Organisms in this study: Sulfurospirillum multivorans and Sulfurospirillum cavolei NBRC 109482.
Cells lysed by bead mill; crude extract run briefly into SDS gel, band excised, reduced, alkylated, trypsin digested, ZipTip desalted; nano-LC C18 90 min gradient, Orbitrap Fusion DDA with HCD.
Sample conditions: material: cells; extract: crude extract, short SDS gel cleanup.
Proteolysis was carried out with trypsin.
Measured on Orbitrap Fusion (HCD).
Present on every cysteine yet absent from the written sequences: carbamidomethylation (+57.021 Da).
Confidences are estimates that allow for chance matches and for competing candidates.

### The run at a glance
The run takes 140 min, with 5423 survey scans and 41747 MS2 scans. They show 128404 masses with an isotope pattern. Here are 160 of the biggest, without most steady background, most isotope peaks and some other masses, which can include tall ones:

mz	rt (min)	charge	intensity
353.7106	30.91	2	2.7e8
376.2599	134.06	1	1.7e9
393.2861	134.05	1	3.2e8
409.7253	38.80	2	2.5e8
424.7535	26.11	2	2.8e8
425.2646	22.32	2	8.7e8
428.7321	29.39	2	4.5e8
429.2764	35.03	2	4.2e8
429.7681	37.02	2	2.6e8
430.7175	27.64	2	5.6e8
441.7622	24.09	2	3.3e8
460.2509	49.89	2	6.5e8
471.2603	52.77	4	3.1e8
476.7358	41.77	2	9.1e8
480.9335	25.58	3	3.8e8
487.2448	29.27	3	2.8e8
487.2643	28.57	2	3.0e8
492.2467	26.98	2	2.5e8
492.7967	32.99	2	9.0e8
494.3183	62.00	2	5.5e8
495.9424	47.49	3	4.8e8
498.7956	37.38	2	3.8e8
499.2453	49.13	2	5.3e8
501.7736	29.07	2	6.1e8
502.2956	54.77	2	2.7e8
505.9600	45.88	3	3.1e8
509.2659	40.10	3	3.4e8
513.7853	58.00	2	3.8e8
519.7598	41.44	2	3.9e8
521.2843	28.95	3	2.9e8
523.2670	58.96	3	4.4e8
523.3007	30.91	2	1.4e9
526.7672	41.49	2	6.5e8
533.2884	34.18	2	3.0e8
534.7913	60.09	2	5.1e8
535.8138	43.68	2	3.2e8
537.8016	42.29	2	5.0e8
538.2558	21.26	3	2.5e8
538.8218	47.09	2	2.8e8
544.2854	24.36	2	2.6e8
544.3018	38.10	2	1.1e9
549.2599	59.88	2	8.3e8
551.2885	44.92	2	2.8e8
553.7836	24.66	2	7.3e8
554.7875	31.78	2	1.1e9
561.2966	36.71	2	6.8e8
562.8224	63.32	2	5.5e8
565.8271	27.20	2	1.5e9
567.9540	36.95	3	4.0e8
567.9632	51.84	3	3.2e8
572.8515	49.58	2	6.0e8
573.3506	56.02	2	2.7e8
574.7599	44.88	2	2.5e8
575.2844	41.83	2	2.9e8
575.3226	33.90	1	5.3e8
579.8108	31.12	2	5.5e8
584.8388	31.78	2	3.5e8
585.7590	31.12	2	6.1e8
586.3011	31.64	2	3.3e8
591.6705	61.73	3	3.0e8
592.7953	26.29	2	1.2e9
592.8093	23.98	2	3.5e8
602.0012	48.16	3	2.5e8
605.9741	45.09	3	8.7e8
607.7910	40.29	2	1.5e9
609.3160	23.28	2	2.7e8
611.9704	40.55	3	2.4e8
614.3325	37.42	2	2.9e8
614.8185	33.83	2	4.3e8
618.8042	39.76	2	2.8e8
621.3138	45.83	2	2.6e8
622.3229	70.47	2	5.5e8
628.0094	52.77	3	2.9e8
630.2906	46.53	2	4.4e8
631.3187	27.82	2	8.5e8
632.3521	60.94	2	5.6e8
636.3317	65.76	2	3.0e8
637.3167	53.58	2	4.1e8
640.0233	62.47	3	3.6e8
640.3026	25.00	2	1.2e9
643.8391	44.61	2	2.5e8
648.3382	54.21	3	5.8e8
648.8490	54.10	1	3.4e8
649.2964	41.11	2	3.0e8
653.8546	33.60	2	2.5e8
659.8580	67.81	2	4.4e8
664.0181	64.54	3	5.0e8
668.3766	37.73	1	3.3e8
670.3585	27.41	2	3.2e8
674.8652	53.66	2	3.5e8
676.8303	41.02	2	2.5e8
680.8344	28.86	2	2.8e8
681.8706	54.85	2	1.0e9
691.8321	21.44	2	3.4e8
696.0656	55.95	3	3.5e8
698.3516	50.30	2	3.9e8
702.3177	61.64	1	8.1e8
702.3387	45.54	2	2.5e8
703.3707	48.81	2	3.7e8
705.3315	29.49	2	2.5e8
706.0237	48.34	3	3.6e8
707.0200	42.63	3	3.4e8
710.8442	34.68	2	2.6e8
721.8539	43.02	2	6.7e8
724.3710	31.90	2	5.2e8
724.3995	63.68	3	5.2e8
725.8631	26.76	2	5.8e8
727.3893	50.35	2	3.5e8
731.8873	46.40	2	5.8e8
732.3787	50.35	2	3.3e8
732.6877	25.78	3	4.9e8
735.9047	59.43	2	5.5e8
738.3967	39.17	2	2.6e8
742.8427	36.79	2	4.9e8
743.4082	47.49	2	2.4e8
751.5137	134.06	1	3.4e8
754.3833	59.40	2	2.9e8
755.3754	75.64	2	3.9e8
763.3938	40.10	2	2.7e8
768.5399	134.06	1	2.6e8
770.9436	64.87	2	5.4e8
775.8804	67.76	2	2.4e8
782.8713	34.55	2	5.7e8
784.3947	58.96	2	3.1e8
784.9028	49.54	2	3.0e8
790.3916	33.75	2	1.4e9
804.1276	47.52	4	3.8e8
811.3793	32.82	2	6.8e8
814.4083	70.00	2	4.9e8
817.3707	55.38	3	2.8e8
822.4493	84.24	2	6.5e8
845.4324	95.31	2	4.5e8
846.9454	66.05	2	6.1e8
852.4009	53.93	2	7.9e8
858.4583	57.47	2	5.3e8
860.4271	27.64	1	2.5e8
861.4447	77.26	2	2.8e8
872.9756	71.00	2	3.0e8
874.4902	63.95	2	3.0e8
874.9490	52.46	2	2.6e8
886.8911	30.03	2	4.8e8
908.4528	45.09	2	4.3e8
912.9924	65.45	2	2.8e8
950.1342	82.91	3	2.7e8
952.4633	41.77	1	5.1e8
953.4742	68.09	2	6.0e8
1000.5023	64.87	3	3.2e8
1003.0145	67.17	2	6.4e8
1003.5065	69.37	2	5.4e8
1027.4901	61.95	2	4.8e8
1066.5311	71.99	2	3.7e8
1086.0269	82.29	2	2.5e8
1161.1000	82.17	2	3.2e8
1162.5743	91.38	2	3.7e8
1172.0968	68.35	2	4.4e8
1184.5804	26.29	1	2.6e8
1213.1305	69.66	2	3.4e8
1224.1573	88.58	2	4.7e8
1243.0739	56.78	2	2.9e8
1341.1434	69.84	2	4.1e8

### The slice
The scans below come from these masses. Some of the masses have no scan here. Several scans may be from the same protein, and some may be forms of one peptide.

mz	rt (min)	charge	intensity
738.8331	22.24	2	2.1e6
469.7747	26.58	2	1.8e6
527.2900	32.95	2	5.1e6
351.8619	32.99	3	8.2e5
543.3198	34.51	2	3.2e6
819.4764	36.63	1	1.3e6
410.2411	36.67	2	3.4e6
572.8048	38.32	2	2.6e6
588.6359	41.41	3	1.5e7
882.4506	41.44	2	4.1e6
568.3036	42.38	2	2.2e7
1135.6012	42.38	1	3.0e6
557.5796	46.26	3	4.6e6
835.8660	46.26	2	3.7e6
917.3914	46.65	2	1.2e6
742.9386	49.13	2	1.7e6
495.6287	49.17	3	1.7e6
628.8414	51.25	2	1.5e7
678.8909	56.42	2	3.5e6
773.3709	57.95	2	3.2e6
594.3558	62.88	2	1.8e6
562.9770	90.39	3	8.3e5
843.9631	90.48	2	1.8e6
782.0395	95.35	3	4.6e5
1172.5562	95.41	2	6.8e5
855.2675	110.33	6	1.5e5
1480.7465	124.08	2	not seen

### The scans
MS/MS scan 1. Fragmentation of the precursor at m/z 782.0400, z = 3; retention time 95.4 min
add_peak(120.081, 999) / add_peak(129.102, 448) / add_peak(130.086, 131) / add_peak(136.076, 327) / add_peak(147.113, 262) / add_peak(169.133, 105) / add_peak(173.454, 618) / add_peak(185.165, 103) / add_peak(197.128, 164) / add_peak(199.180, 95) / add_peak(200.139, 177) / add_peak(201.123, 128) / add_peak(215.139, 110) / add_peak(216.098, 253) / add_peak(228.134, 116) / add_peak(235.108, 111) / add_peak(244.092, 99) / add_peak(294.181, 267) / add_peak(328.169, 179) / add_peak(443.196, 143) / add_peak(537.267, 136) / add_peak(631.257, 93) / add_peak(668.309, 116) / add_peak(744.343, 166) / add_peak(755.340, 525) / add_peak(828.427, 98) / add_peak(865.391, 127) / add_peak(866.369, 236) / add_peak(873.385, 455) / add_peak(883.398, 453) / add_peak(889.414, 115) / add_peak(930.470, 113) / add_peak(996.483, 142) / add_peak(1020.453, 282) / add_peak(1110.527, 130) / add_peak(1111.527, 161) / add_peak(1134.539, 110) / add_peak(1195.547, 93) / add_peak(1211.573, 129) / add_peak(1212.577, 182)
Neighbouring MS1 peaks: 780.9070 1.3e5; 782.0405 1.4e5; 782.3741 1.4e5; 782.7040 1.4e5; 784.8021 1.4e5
Interpretation: MPVMDGIEFLTNIQSMNEFK
Conf.: 99%
Protein: Chemotaxis regulator CheY (SMUL_0765, A0AA86AKQ1)
Assignments: 147.113 (y1) | 294.181 (y2) | 537.267 (y4) | 668.309 (y5) | 755.340 (y6) | 883.398 (y7) | 996.483 (y8) | 1110.527 (y9) | 1211.573 (y10) | 328.169 (b3) | 631.257 (b6) | 744.343 (b7) | 873.385 (b8) | 1020.453 (b9) | 129.102 (y1-18) | 130.086 (y1-17) | 865.391 (y7-18) | 866.369 (y7-17) | 169.133 (int. PV-28) | 197.128 (int. PV) | 200.139 (int. NI-28) | 215.139 (int. LT) | 216.098 (int. TN) | 228.134 (int. NI) | 244.092 (int. NE) | 443.196 (int. PVMD) | 120.081 (immonium F) | 1111.527 (y9 isotope) | 1212.577 (y10 isotope)

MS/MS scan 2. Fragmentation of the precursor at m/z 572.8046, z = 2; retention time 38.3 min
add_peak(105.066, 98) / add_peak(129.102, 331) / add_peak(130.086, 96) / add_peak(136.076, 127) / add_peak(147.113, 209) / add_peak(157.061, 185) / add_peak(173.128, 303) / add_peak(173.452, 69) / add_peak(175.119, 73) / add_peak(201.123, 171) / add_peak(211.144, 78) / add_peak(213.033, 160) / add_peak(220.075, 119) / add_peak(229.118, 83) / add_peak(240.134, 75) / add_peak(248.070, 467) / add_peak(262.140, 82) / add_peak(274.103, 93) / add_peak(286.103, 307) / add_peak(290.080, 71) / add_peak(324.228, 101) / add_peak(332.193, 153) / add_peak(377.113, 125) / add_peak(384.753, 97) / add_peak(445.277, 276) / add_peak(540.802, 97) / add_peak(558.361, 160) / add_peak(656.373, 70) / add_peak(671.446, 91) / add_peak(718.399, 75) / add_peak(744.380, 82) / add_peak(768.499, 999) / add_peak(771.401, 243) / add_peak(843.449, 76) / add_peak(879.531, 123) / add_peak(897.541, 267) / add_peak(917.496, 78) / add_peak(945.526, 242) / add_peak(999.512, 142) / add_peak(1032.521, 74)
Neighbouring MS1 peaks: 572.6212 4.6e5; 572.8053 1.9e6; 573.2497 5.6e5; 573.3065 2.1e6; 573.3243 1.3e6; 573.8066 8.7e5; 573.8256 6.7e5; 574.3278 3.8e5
Interpretation: SCEPLILNAK
Conf.: 99%
Protein: Uncharacterized protein (SMUL_0607, A0AA86AL86)
Assignments: 147.113 (y1) | 332.193 (y3) | 445.277 (y4) | 558.361 (y5) | 671.446 (y6) | 768.499 (y7) | 384.753 (y7^2) | 897.541 (y8) | 248.070 (b2) | 377.113 (b3) | 129.102 (y1-18) | 130.086 (y1-17) | 201.123 (y2-17) | 879.531 (y8-18) | 220.075 (a2) | 211.144 (int. PL) | 290.080 (int. CE) | 324.228 (int. PLI)

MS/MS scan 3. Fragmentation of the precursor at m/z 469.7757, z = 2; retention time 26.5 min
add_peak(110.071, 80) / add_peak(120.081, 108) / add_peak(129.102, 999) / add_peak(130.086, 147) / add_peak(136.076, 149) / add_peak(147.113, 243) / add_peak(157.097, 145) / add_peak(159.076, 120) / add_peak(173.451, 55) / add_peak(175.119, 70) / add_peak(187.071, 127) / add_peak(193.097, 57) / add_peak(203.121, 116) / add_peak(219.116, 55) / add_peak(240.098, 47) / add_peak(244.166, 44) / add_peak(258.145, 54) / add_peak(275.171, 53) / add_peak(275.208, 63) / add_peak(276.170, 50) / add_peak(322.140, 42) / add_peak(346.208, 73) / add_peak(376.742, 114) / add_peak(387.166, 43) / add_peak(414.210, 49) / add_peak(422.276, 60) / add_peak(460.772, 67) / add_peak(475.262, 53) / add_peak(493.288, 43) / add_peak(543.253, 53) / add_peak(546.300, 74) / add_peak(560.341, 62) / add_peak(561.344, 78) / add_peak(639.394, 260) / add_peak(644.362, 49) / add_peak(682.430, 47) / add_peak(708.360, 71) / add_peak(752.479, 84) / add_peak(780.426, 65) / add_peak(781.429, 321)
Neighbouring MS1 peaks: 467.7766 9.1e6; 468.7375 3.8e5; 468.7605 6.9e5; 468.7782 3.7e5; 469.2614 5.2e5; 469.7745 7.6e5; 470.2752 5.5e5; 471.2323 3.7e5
Interpretation: QQFIFKK
Conf.: 90%
Protein: Chaperone protein DnaJ (dnaJ, A0AA86AJR7)
Assignments: 147.113 (y1) | 275.208 (y2) | 422.276 (y3) | 682.430 (y5) | 129.102 (y1-18) | 130.086 (y1-17) | 240.098 (b2-17) | 387.166 (b3-17) | 460.772 (precursor-18^2) | 120.081 (immonium F)

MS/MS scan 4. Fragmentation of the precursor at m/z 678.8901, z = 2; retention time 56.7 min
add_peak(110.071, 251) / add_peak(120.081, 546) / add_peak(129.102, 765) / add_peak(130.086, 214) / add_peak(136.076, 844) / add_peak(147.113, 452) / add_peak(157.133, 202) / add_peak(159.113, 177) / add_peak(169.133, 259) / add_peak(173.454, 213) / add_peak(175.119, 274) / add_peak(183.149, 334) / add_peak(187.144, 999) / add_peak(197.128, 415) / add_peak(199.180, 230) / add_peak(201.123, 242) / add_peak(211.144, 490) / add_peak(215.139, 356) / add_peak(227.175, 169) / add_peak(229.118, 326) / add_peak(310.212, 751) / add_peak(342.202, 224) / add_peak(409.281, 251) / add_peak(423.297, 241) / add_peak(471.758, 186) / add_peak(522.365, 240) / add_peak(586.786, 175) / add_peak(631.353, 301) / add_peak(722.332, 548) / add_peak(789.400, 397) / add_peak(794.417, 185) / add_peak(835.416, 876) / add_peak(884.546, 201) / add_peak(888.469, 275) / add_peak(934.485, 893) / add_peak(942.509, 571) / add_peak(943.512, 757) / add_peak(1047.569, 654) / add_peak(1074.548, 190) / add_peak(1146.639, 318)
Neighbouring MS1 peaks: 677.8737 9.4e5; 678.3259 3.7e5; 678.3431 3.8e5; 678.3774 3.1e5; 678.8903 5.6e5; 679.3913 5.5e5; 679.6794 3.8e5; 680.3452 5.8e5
Interpretation: LPVIVLTTDETR
Conf.: 99%
Protein: Chemotaxis regulator CheY (SMUL_0765, A0AA86AKQ1)
Assignments: 175.119 (y1) | 722.332 (y6) | 835.416 (y7) | 934.485 (y8) | 1047.569 (y9) | 1146.639 (y10) | 211.144 (b2) | 310.212 (b3) | 423.297 (b4) | 522.365 (b5) | 183.149 (a2) | 409.281 (int. PVIV)

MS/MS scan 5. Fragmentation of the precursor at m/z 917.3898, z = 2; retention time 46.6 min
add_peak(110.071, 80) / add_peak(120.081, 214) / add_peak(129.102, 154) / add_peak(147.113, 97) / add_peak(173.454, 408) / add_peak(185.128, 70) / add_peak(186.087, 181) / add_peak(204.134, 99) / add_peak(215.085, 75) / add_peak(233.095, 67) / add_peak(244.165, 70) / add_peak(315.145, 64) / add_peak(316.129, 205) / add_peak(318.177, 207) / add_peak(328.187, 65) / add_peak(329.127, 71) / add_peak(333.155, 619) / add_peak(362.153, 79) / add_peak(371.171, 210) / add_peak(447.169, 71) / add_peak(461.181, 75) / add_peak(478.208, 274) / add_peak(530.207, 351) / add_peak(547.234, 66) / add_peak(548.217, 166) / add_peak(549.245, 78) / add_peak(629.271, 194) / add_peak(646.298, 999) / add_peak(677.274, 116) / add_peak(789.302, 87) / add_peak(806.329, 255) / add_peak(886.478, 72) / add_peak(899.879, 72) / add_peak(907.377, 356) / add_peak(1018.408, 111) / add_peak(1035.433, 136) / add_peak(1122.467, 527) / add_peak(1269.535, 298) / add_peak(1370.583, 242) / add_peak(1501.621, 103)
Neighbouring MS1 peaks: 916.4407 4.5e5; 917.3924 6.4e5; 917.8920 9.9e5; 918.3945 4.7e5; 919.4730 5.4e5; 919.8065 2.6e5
Interpretation: QGFMTFSQTCPACNGK
Conf.: 99%
Protein: Chaperone protein DnaJ (dnaJ, A0AA86AJR7)
Assignments: 147.113 (y1) | 204.134 (y2) | 318.177 (y3) | 478.208 (y4) | 549.245 (y5) | 646.298 (y6) | 806.329 (y7) | 907.377 (y8) | 1035.433 (y9) | 1122.467 (y10) | 1269.535 (y11) | 1370.583 (y12) | 1501.621 (y13) | 186.087 (b2) | 333.155 (b3) | 129.102 (y1-18) | 461.181 (y4-17) | 629.271 (y6-17) | 789.302 (y7-17) | 1018.408 (y9-17) | 315.145 (b3-18) | 316.129 (b3-17) | 447.169 (b4-17) | 547.234 (b5-18) | 548.217 (b5-17) | 215.085 (int. MT-18) | 233.095 (int. MT) | 329.127 (int. CPA) | 120.081 (immonium F)

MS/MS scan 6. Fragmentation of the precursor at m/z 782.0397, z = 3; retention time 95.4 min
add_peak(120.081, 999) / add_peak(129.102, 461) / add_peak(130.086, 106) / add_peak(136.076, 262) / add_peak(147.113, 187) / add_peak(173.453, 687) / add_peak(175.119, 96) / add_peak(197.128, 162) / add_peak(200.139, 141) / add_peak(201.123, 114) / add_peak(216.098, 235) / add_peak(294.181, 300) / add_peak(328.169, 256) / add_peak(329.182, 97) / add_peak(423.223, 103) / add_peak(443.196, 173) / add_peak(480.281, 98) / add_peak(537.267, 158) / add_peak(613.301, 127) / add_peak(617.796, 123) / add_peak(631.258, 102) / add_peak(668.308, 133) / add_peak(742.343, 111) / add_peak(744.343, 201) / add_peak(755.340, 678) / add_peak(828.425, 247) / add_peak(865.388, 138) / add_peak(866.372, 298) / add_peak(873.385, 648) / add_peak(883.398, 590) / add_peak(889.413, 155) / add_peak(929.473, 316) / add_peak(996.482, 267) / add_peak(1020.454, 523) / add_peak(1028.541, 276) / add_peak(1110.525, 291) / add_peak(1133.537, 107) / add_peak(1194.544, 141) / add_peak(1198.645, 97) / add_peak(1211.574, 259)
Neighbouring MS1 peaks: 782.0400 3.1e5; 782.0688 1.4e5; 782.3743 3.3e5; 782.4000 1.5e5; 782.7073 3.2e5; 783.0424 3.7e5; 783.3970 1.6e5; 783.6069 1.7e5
The same precursor as scan 1 and at about the same time. Shared peaks include that scan's y2, y4, y5, y6, y7, y8, y9 and y10.
Interpretation: MPVMDGIEFLTNIQSMNEFK
Conf.: 99%
Protein: Chemotaxis regulator CheY (SMUL_0765, A0AA86AKQ1)
Assignments: 147.113 (y1) | 294.181 (y2) | 423.223 (y3) | 537.267 (y4) | 668.308 (y5) | 755.340 (y6) | 883.398 (y7) | 996.482 (y8) | 1110.525 (y9) | 1211.574 (y10) | 328.169 (b3) | 631.258 (b6) | 744.343 (b7) | 873.385 (b8) | 1020.454 (b9) | 1133.537 (b10) | 129.102 (y1-18) | 130.086 (y1-17) | 865.388 (y7-18) | 866.372 (y7-17) | 1194.544 (y10-17) | 197.128 (int. PV) | 216.098 (int. TN) | 329.182 (int. LTN) | 443.196 (int. PVMD) | 613.301 (int. PVMDGI) | 120.081 (immonium F)

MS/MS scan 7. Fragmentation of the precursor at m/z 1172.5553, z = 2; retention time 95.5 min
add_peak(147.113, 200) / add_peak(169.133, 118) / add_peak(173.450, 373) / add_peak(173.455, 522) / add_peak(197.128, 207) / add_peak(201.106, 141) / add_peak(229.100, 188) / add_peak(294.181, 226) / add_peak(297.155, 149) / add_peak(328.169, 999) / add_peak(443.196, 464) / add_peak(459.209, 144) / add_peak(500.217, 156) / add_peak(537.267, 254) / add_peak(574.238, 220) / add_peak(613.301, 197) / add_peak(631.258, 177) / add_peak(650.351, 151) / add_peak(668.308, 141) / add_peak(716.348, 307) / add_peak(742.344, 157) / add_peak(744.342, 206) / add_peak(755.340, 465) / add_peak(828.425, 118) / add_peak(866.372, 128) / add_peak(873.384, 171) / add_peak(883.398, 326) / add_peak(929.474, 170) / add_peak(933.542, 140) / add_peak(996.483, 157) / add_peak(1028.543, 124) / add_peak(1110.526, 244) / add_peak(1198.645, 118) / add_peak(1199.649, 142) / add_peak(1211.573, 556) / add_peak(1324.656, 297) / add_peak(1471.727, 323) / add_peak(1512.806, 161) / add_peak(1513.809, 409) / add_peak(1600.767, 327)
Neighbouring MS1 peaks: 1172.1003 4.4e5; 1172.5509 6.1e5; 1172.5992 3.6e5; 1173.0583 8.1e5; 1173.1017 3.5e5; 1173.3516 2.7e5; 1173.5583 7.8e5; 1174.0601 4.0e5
The same neutral mass as scan 6, in a different charge state and at about the same time. The peaks in common include scan 6's y2, y4, y5, y6, y7, y8, y9 and y10.
Interpretation: MPVMDGIEFLTNIQSMNEFK
Conf.: 99%
Protein: Chemotaxis regulator CheY (SMUL_0765, A0AA86AKQ1)
Assignments: 147.113 (y1) | 294.181 (y2) | 537.267 (y4) | 668.308 (y5) | 755.340 (y6) | 883.398 (y7) | 996.483 (y8) | 1110.526 (y9) | 1211.573 (y10) | 1324.656 (y11) | 1471.727 (y12) | 1600.767 (y13) | 229.100 (b2) | 328.169 (b3) | 459.209 (b4) | 574.238 (b5) | 631.258 (b6) | 744.342 (b7) | 873.384 (b8) | 866.372 (y7-17) | 201.106 (a2) | 716.348 (a7) | 169.133 (int. PV-28) | 197.128 (int. PV) | 443.196 (int. PVMD) | 500.217 (int. PVMDG) | 613.301 (int. PVMDGI)

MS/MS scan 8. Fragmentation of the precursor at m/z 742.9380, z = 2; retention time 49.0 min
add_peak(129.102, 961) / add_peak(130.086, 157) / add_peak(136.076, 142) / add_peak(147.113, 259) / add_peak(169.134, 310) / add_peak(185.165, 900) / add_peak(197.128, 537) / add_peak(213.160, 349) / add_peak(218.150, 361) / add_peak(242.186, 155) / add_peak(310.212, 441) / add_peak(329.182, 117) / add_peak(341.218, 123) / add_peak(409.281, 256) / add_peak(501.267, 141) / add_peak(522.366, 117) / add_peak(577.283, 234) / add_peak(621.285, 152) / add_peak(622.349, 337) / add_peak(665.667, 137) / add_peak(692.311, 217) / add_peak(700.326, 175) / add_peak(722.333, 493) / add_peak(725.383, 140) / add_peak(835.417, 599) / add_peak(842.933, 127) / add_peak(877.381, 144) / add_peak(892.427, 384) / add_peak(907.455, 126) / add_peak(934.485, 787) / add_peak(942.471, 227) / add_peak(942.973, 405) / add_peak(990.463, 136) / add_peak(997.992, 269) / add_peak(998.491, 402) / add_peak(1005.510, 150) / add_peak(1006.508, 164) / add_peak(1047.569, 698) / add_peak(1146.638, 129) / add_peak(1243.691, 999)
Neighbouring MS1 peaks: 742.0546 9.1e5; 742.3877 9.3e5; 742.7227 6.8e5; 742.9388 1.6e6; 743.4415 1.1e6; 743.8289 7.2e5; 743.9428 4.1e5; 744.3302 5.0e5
Compared with scan 4, this peptide measures about 128.10 Da heavier. Shared peaks include that scan's y6, y7, y8, y9 and y10.
Interpretation: KLPVIVLTTDETR
Conf.: 99%
Protein: Chemotaxis regulator CheY (SMUL_0765, A0AA86AKQ1)
Assignments: 621.285 (y5) | 722.333 (y6) | 835.417 (y7) | 934.485 (y8) | 1047.569 (y9) | 1146.638 (y10) | 1243.691 (y11) | 622.349 (y11^2) | 242.186 (b2) | 310.212 (int. LPV) | 409.281 (int. PVIV) | 522.366 (int. PVIVL)

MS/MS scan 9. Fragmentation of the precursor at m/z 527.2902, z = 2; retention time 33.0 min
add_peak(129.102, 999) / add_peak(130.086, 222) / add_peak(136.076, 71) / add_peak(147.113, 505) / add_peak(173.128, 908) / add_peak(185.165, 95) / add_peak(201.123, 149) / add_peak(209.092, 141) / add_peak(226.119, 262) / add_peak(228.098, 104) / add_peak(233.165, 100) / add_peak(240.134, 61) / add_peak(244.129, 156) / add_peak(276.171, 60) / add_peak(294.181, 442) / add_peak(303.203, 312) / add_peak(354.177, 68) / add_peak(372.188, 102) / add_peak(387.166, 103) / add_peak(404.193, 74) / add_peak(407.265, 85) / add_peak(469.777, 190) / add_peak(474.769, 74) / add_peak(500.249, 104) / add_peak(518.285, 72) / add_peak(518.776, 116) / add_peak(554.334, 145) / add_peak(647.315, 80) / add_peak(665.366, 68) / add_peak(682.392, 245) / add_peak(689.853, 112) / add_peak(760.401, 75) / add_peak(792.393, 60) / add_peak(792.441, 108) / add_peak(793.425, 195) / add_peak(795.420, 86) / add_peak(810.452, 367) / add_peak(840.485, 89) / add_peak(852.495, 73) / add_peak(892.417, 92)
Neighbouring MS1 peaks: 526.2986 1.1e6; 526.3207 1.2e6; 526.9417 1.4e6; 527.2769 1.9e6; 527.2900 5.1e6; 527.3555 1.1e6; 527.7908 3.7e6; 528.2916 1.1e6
Interpretation: DKQQFIFK
Conf.: 99%
Protein: Chaperone protein DnaJ (dnaJ, A0AA86AJR7)
Assignments: 147.113 (y1) | 294.181 (y2) | 407.265 (y3) | 554.334 (y4) | 682.392 (y5) | 810.452 (y6) | 469.777 (y7^2) | 244.129 (b2) | 372.188 (b3) | 500.249 (b4) | 647.315 (b5) | 760.401 (b6) | 129.102 (y1-18) | 130.086 (y1-17) | 276.171 (y2-18) | 665.366 (y5-17) | 793.425 (y6-17) | 226.119 (b2-18) | 354.177 (b3-18) | 518.285 (precursor-18^2) | 518.776 (precursor-17^2) | 404.193 (int. QQF)

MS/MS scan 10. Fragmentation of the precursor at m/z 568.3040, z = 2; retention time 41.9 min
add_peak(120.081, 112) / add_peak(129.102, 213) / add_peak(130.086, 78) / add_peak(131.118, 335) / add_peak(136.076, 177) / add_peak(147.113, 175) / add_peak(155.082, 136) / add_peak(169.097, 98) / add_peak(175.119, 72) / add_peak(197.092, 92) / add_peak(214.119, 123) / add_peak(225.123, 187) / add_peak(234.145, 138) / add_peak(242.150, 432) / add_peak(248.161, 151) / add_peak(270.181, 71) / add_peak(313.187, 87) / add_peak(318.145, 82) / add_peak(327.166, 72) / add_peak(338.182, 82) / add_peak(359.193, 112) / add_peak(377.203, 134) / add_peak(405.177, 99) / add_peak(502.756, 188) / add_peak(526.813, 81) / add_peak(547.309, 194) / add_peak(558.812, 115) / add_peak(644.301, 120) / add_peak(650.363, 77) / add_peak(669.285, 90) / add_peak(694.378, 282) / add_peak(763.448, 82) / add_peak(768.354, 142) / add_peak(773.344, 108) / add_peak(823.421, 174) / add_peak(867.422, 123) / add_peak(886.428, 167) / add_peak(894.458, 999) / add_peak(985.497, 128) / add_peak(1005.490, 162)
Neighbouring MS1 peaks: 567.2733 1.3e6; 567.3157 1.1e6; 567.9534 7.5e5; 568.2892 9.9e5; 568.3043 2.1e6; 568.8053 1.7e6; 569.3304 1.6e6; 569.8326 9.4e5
Interpretation: LQAEFGIETK
Conf.: 99%
Protein: Chaperone protein DnaJ (dnaJ, A0AA86AJR7)
Assignments: 147.113 (y1) | 248.161 (y2) | 377.203 (y3) | 547.309 (y5) | 694.378 (y6) | 823.421 (y7) | 894.458 (y8) | 242.150 (b2) | 313.187 (b3) | 129.102 (y1-18) | 130.086 (y1-17) | 359.193 (y3-18) | 1005.490 (y9-17) | 502.756 (y9-18^2) | 225.123 (b2-17) | 405.177 (int. AEFG) | 120.081 (immonium F)
Probable second peptide in the scan: LGVVVTDDYR [z=2] - 175.119 (y1) | 270.181 (b3) | 338.182 (y2) | 669.285 (y5) | 768.354 (y6) | 867.422 (y7)

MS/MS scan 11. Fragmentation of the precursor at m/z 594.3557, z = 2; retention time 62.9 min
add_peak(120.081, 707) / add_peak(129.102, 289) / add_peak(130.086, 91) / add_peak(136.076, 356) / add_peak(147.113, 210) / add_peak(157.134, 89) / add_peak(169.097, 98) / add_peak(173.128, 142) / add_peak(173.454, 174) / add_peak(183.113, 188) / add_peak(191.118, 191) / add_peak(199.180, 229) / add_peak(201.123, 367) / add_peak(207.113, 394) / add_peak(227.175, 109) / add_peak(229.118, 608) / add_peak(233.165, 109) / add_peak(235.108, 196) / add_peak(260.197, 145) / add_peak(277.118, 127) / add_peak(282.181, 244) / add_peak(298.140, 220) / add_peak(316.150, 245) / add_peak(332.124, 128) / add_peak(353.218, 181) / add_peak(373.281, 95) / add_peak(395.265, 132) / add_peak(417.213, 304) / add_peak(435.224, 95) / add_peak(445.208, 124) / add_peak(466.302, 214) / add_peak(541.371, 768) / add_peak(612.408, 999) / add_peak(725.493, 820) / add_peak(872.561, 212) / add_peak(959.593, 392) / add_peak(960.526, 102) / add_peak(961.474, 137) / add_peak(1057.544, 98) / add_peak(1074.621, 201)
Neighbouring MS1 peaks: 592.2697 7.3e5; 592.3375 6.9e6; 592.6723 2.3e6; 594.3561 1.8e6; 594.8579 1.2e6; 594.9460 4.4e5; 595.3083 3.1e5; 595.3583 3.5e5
Interpretation: LDSFIAPALIK
Conf.: 99%
Protein: Uncharacterized protein (SMUL_0607, A0AA86AL86)
Assignments: 147.113 (y1) | 260.197 (y2) | 373.281 (y3) | 541.371 (y5) | 612.408 (y6) | 725.493 (y7) | 872.561 (y8) | 959.593 (y9) | 1074.621 (y10) | 229.118 (b2) | 316.150 (b3) | 129.102 (y1-18) | 130.086 (y1-17) | 298.140 (b3-18) | 445.208 (b4-18) | 201.123 (a2) | 169.097 (int. AP) | 199.180 (int. LI-28) | 207.113 (int. SF-28) | 227.175 (int. LI) | 235.108 (int. SF) | 282.181 (int. IAP) | 353.218 (int. IAPA) | 395.265 (int. PALI) | 120.081 (immonium F)

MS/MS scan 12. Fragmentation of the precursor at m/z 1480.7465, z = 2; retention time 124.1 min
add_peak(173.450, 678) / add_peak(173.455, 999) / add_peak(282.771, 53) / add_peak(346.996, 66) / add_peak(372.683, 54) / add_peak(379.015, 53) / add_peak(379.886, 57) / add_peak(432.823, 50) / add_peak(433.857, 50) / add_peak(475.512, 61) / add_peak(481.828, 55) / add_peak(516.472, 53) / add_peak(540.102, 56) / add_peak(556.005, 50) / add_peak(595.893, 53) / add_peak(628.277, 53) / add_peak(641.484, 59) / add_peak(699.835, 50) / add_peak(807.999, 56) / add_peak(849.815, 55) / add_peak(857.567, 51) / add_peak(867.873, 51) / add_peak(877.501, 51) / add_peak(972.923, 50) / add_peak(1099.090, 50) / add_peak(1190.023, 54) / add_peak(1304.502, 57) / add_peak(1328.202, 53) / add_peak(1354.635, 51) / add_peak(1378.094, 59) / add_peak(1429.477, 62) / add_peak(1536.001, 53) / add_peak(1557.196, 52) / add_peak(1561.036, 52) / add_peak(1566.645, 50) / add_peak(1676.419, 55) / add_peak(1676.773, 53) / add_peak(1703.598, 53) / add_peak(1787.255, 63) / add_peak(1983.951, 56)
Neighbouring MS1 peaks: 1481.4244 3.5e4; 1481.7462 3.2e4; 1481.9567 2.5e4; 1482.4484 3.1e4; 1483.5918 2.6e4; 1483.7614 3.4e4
Interpretation: no confident match

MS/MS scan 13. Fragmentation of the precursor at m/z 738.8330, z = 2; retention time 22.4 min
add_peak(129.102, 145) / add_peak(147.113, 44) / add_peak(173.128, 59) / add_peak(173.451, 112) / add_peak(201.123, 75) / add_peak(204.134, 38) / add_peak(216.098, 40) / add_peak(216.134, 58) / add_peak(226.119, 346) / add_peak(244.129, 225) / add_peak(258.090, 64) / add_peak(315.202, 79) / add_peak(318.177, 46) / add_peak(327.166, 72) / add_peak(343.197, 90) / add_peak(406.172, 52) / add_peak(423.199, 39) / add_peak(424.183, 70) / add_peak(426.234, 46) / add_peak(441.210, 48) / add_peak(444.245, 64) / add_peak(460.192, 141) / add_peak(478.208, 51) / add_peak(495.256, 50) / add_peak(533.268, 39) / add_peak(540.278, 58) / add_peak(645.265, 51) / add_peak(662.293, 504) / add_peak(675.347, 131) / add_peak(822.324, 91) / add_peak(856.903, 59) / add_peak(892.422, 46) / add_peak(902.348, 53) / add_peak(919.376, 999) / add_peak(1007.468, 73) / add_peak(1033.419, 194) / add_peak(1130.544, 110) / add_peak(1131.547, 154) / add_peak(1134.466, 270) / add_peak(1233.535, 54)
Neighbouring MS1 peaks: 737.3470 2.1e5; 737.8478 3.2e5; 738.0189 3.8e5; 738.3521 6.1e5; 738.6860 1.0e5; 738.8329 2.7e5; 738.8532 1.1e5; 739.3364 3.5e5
Interpretation: GSVVTNPCPSCNGK
Conf.: 99%
Protein: Chaperone protein DnaJ (dnaJ, A0AA86AJR7)
Assignments: 147.113 (y1) | 204.134 (y2) | 318.177 (y3) | 478.208 (y4) | 662.293 (y6) | 822.324 (y7) | 919.376 (y8) | 460.192 (y8^2) | 1033.419 (y9) | 1134.466 (y10) | 1233.535 (y11) | 244.129 (b3) | 343.197 (b4) | 444.245 (b5) | 129.102 (y1-18) | 645.265 (y6-17) | 902.348 (y8-17) | 226.119 (b3-18) | 426.234 (b5-18) | 540.278 (b6-18) | 216.134 (a3) | 315.202 (a4) | 173.128 (int. VT-28) | 201.123 (int. VT) | 216.098 (int. TN) | 258.090 (int. PC)

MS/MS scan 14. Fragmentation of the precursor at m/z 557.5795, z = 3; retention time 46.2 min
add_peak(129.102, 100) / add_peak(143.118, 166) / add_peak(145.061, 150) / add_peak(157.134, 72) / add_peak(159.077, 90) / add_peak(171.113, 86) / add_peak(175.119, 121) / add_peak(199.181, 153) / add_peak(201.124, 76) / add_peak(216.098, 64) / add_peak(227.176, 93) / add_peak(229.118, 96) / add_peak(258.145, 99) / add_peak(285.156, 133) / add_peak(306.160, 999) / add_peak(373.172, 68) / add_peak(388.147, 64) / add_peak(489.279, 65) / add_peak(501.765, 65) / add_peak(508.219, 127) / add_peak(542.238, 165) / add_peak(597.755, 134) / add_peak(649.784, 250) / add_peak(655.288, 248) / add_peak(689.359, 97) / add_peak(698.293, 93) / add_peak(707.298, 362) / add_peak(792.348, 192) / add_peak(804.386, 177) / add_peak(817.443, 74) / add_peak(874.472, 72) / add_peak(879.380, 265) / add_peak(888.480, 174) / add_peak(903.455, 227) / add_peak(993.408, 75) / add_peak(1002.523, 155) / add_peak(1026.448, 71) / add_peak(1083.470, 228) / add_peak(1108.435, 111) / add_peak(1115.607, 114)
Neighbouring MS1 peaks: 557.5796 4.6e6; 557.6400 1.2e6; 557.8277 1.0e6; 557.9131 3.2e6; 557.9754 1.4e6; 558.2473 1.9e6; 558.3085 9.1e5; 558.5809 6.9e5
Interpretation: SGLDSQGFSHFSDMR
Conf.: 99%
Protein: Chaperone protein DnaJ (dnaJ, A0AA86AJR7)
Assignments: 175.119 (y1) | 306.160 (y2) | 508.219 (y4) | 655.288 (y5) | 1026.448 (y8) | 1083.470 (y9) | 542.238 (y9^2) | 649.784 (y11^2) | 707.298 (y12^2) | 145.061 (b2) | 258.145 (b3) | 373.172 (b4) | 792.348 (b8) | 879.380 (b9) | 597.755 (y10-17^2) | 698.293 (y12-18^2) | 143.118 (int. GL-28) | 171.113 (int. GL) | 201.124 (int. LD-28) | 216.098 (int. SQ) | 229.118 (int. LD) | 388.147 (int. DSQG)
Probable second peptide in the scan: TGLNGIIVVDAEGKER [z=3] - 159.077 (b2) | 489.279 (y4) | 689.359 (y6) | 804.386 (y7) | 903.455 (y8) | 1002.523 (y9) | 1115.607 (y10)

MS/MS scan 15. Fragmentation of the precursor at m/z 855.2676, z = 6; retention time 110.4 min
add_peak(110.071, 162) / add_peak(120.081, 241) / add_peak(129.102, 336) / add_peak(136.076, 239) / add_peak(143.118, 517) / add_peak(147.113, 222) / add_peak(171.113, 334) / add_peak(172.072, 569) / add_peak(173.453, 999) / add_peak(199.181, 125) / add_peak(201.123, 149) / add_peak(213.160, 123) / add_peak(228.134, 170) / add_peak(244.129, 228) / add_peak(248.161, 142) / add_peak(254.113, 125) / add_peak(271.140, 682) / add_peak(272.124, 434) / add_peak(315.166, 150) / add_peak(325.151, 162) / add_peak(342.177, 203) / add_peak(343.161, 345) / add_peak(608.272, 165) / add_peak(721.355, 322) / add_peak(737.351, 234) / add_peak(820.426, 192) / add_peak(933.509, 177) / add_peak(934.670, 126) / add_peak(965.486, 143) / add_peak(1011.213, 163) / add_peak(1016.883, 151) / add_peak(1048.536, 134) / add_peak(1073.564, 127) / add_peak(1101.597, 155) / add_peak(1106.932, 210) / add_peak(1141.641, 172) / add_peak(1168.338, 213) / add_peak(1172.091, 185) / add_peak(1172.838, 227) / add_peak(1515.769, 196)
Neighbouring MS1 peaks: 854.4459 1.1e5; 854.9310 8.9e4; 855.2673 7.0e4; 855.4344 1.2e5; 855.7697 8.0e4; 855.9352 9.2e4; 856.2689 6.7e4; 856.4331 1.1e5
Interpretation: not identified

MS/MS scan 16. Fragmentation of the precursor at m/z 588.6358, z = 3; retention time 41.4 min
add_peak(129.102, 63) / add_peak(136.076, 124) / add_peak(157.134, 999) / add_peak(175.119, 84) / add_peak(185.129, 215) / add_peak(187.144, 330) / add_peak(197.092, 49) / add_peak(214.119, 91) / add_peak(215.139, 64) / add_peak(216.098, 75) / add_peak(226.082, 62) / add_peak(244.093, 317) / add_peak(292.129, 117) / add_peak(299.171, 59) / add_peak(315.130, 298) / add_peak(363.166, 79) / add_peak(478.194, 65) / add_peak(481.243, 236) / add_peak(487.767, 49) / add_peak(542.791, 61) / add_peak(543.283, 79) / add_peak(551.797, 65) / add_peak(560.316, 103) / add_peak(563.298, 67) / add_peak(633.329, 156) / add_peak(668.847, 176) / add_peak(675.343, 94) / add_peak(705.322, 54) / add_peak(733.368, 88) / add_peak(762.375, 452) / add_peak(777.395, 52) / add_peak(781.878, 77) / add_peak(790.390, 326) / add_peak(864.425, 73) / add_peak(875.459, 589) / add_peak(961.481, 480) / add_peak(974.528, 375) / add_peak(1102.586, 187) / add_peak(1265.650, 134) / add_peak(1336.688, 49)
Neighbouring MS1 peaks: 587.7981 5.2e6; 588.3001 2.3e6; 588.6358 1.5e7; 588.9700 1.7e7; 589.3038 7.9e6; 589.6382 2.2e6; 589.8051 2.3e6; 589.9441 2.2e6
Interpretation: AINEAYQVLSDEQKR
Conf.: 99%
Protein: Chaperone protein DnaJ (dnaJ, A0AA86AJR7)
Assignments: 175.119 (y1) | 560.316 (y4) | 675.343 (y5) | 762.375 (y6) | 875.459 (y7) | 974.528 (y8) | 487.767 (y8^2) | 1102.586 (y9) | 551.797 (y9^2) | 1265.650 (y10) | 633.329 (y10^2) | 1336.688 (y11) | 668.847 (y11^2) | 733.368 (y12^2) | 790.390 (y13^2) | 185.129 (b2) | 299.171 (b3) | 542.791 (y9-18^2) | 781.878 (y13-17^2) | 481.243 (b5-18) | 157.134 (a2) | 216.098 (int. NE-28) | 226.082 (int. NE-18) | 244.093 (int. NE) | 292.129 (int. YQ) | 315.130 (int. NEA) | 363.166 (int. AYQ) | 478.194 (int. NEAY) | 136.076 (immonium Y)
Probable second peptide in the scan: VNPSDVMLGSR [z=2] - 214.119 (b2) | 563.298 (y5) | 777.395 (y7) | 864.425 (y8) | 961.481 (y9)

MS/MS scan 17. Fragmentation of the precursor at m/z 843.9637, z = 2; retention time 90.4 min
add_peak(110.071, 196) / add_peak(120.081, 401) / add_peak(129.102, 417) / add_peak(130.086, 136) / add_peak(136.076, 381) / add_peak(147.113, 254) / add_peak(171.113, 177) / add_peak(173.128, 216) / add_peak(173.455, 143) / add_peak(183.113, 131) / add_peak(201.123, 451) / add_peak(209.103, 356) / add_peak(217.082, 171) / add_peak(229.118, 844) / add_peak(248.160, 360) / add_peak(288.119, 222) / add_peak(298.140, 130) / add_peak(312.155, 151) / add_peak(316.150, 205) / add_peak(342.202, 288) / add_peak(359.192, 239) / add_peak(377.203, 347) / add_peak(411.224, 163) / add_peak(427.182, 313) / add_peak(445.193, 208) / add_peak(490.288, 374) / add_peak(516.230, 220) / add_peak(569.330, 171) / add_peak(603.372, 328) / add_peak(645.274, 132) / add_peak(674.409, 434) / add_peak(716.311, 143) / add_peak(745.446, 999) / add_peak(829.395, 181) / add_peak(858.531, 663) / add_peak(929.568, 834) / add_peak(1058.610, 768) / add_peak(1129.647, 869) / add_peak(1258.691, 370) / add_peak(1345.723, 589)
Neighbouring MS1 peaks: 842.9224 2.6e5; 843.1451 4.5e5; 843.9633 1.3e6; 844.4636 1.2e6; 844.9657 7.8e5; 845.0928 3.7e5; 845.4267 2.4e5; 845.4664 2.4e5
Interpretation: IDLSEAEAIAALIETK
Conf.: 99%
Protein: tRNA modification GTPase MnmE (mnmE, A0AA86AMP8)
Assignments: 147.113 (y1) | 248.160 (y2) | 377.203 (y3) | 490.288 (y4) | 603.372 (y5) | 674.409 (y6) | 745.446 (y7) | 858.531 (y8) | 929.568 (y9) | 1058.610 (y10) | 1129.647 (y11) | 1258.691 (y12) | 1345.723 (y13) | 229.118 (b2) | 342.202 (b3) | 829.395 (b8) | 129.102 (y1-18) | 130.086 (y1-17) | 359.192 (y3-18) | 411.224 (b4-18) | 201.123 (a2) | 217.082 (int. SE) | 288.119 (int. SEA) | 298.140 (int. DLS-18) | 316.150 (int. DLS) | 445.193 (int. DLSE)

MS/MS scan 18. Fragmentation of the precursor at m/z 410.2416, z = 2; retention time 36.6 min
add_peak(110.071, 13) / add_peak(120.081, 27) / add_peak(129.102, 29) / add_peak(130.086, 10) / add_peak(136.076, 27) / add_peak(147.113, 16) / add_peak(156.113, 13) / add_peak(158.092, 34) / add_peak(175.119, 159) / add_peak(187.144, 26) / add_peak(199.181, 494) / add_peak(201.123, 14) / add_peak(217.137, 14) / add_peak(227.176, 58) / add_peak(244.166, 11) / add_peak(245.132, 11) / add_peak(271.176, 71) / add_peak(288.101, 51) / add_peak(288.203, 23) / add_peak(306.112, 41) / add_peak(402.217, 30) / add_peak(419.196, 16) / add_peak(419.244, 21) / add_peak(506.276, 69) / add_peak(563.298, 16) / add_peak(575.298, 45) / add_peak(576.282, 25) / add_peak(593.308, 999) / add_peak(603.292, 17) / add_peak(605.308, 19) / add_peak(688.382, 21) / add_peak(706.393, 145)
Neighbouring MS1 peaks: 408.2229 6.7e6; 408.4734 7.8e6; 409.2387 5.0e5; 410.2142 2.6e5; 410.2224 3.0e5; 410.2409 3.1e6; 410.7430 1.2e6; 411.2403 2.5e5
Interpretation: LISSMLR
Conf.: 99%
Protein: Chemotaxis regulator CheY (SMUL_0765, A0AA86AKQ1)
Assignments: 175.119 (y1) | 288.203 (y2) | 419.244 (y3) | 506.276 (y4) | 593.308 (y5) | 706.393 (y6) | 227.176 (b2) | 158.092 (y1-17) | 271.176 (y2-17) | 402.217 (y3-17) | 575.298 (y5-18) | 576.282 (y5-17) | 688.382 (y6-18) | 199.181 (a2) | 201.123 (int. IS) | 217.137 (int. ML-28) | 245.132 (int. ML) | 288.101 (int. SSM-18) | 306.112 (int. SSM) | 419.196 (int. ISSM)

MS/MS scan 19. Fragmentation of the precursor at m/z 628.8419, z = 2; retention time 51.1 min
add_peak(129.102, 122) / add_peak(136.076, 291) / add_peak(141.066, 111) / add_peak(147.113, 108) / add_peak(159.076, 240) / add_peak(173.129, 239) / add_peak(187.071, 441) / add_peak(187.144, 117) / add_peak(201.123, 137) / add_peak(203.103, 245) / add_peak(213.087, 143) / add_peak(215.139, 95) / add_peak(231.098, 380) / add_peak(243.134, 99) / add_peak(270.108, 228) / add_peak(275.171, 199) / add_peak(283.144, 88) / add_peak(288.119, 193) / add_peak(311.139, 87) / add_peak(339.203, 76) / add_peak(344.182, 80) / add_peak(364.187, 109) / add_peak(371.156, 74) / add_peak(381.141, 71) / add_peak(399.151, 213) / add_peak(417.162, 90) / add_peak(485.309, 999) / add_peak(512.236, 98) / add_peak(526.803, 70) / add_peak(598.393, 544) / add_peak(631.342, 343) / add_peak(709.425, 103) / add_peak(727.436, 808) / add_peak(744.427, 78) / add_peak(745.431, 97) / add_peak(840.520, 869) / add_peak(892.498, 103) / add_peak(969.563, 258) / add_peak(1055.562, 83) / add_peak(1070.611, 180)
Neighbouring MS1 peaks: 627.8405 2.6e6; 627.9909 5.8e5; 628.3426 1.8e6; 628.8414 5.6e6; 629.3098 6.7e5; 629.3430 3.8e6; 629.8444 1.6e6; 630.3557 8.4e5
Interpretation: GETELELPLGAK
Conf.: 65%
Runners-up: GETELELPIGAK (30%)
Protein: Chaperone protein DnaJ (dnaJ, A0AA86AJR7)
Assignments (first sequence): 147.113 (y1) | 275.171 (y3) | 485.309 (y5) | 598.393 (y6) | 727.436 (y7) | 840.520 (y8) | 969.563 (y9) | 1070.611 (y10) | 187.071 (b2) | 288.119 (b3) | 417.162 (b4) | 129.102 (y1-18) | 201.123 (y2-17) | 709.425 (y7-18) | 526.803 (y10-18^2) | 270.108 (b3-18) | 399.151 (b4-18) | 512.236 (b5-18) | 159.076 (a2) | 203.103 (int. ET-28) | 213.087 (int. ET-18) | 215.139 (int. EL-28) | 231.098 (int. ET) | 243.134 (int. EL) | 339.203 (int. PLGA) | 344.182 (int. TEL)

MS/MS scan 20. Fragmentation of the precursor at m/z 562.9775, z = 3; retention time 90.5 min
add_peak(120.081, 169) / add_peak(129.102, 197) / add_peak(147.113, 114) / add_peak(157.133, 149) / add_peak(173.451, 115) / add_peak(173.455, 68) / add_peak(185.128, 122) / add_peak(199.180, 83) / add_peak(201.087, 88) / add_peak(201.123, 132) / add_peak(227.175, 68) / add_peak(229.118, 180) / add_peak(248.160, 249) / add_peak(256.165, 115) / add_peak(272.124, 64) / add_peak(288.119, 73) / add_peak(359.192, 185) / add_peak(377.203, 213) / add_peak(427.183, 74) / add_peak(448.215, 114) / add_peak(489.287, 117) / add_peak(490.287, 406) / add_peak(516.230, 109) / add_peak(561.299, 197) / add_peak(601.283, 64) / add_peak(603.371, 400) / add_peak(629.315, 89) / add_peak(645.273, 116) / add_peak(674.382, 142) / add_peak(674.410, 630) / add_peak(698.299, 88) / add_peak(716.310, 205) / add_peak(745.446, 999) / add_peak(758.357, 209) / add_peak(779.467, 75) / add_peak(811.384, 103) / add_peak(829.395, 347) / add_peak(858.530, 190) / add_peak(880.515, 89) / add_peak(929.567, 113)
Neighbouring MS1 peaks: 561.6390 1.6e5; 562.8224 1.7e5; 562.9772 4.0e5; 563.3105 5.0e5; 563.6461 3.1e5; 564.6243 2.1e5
Same neutral mass as scan 17, in a different charge state and at about the same time. Recurring here: that scan's y2, y3, y4, y5, y6, y7, y8 and y9.
Interpretation: IDLSEAEAIAALIETK
Conf.: 99%
Protein: tRNA modification GTPase MnmE (mnmE, A0AA86AMP8)
Assignments: 147.113 (y1) | 248.160 (y2) | 377.203 (y3) | 490.287 (y4) | 603.371 (y5) | 674.410 (y6) | 745.446 (y7) | 858.530 (y8) | 929.567 (y9) | 229.118 (b2) | 629.315 (b6) | 758.357 (b7) | 829.395 (b8) | 129.102 (y1-18) | 359.192 (y3-18) | 811.384 (b8-18) | 201.123 (a2) | 157.133 (int. AI-28) | 185.128 (int. AI) | 199.180 (int. LI-28) | 201.087 (int. EA) | 227.175 (int. LI) | 256.165 (int. AIA) | 272.124 (int. AEA) | 288.119 (int. SEA)

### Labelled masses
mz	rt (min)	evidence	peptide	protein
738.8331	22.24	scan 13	GSVVTNPCPSCNGK	dnaJ
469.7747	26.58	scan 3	QQFIFKK	dnaJ
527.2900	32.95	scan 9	DKQQFIFK	dnaJ
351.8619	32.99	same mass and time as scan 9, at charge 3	DKQQFIFK	dnaJ
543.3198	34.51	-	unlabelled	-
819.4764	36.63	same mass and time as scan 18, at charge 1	LISSMLR	Chemotaxis regulator CheY (A0AA86AKQ1)
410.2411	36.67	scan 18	LISSMLR	Chemotaxis regulator CheY (A0AA86AKQ1)
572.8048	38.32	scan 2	SCEPLILNAK	Uncharacterized protein (A0AA86AL86)
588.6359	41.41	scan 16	AINEAYQVLSDEQKR	dnaJ
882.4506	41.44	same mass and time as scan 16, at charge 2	AINEAYQVLSDEQKR	dnaJ
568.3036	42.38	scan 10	LQAEFGIETK	dnaJ
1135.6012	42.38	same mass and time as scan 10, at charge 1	LQAEFGIETK	dnaJ
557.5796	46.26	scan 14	SGLDSQGFSHFSDMR	dnaJ
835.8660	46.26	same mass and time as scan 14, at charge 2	SGLDSQGFSHFSDMR	dnaJ
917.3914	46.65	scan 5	QGFMTFSQTCPACNGK	dnaJ
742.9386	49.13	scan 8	KLPVIVLTTDETR	Chemotaxis regulator CheY (A0AA86AKQ1)
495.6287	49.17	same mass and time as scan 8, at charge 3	KLPVIVLTTDETR	Chemotaxis regulator CheY (A0AA86AKQ1)
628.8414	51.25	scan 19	GETELELPLGAK (I or L uncertain)	dnaJ
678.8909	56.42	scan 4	LPVIVLTTDETR	Chemotaxis regulator CheY (A0AA86AKQ1)
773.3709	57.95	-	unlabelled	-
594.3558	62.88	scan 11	LDSFIAPALIK	Uncharacterized protein (A0AA86AL86)
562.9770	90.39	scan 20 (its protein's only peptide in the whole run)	IDLSEAEAIAALIETK	mnmE (rests on one peptide)
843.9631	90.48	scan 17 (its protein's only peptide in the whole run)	IDLSEAEAIAALIETK	mnmE (rests on one peptide)
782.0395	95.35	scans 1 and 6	MPVMDGIEFLTNIQSMNEFK	Chemotaxis regulator CheY (A0AA86AKQ1)
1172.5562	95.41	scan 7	MPVMDGIEFLTNIQSMNEFK	Chemotaxis regulator CheY (A0AA86AKQ1)
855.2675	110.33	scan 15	unlabelled	-
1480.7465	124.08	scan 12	unlabelled	-

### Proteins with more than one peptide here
- Scans 1, 4, 6, 7, 8 and 18: 4 peptides of Chemotaxis regulator CheY (SMUL_0765, A0AA86AKQ1). These scans cover residues 19-25 and 61-93 of its 126 residues.
- Scans 2 and 11: 2 peptides of Uncharacterized protein (SMUL_0607, A0AA86AL86). These scans cover residues 93-103 and 186-195 of its 230 residues.
- Scans 3, 5, 9, 10, 13, 14, 16 and 19: 8 peptides of Chaperone protein DnaJ (dnaJ, A0AA86AJR7). These scans cover residues 48-62, 71-85, 182-211, 294-314 and 351-360 of its 378 residues.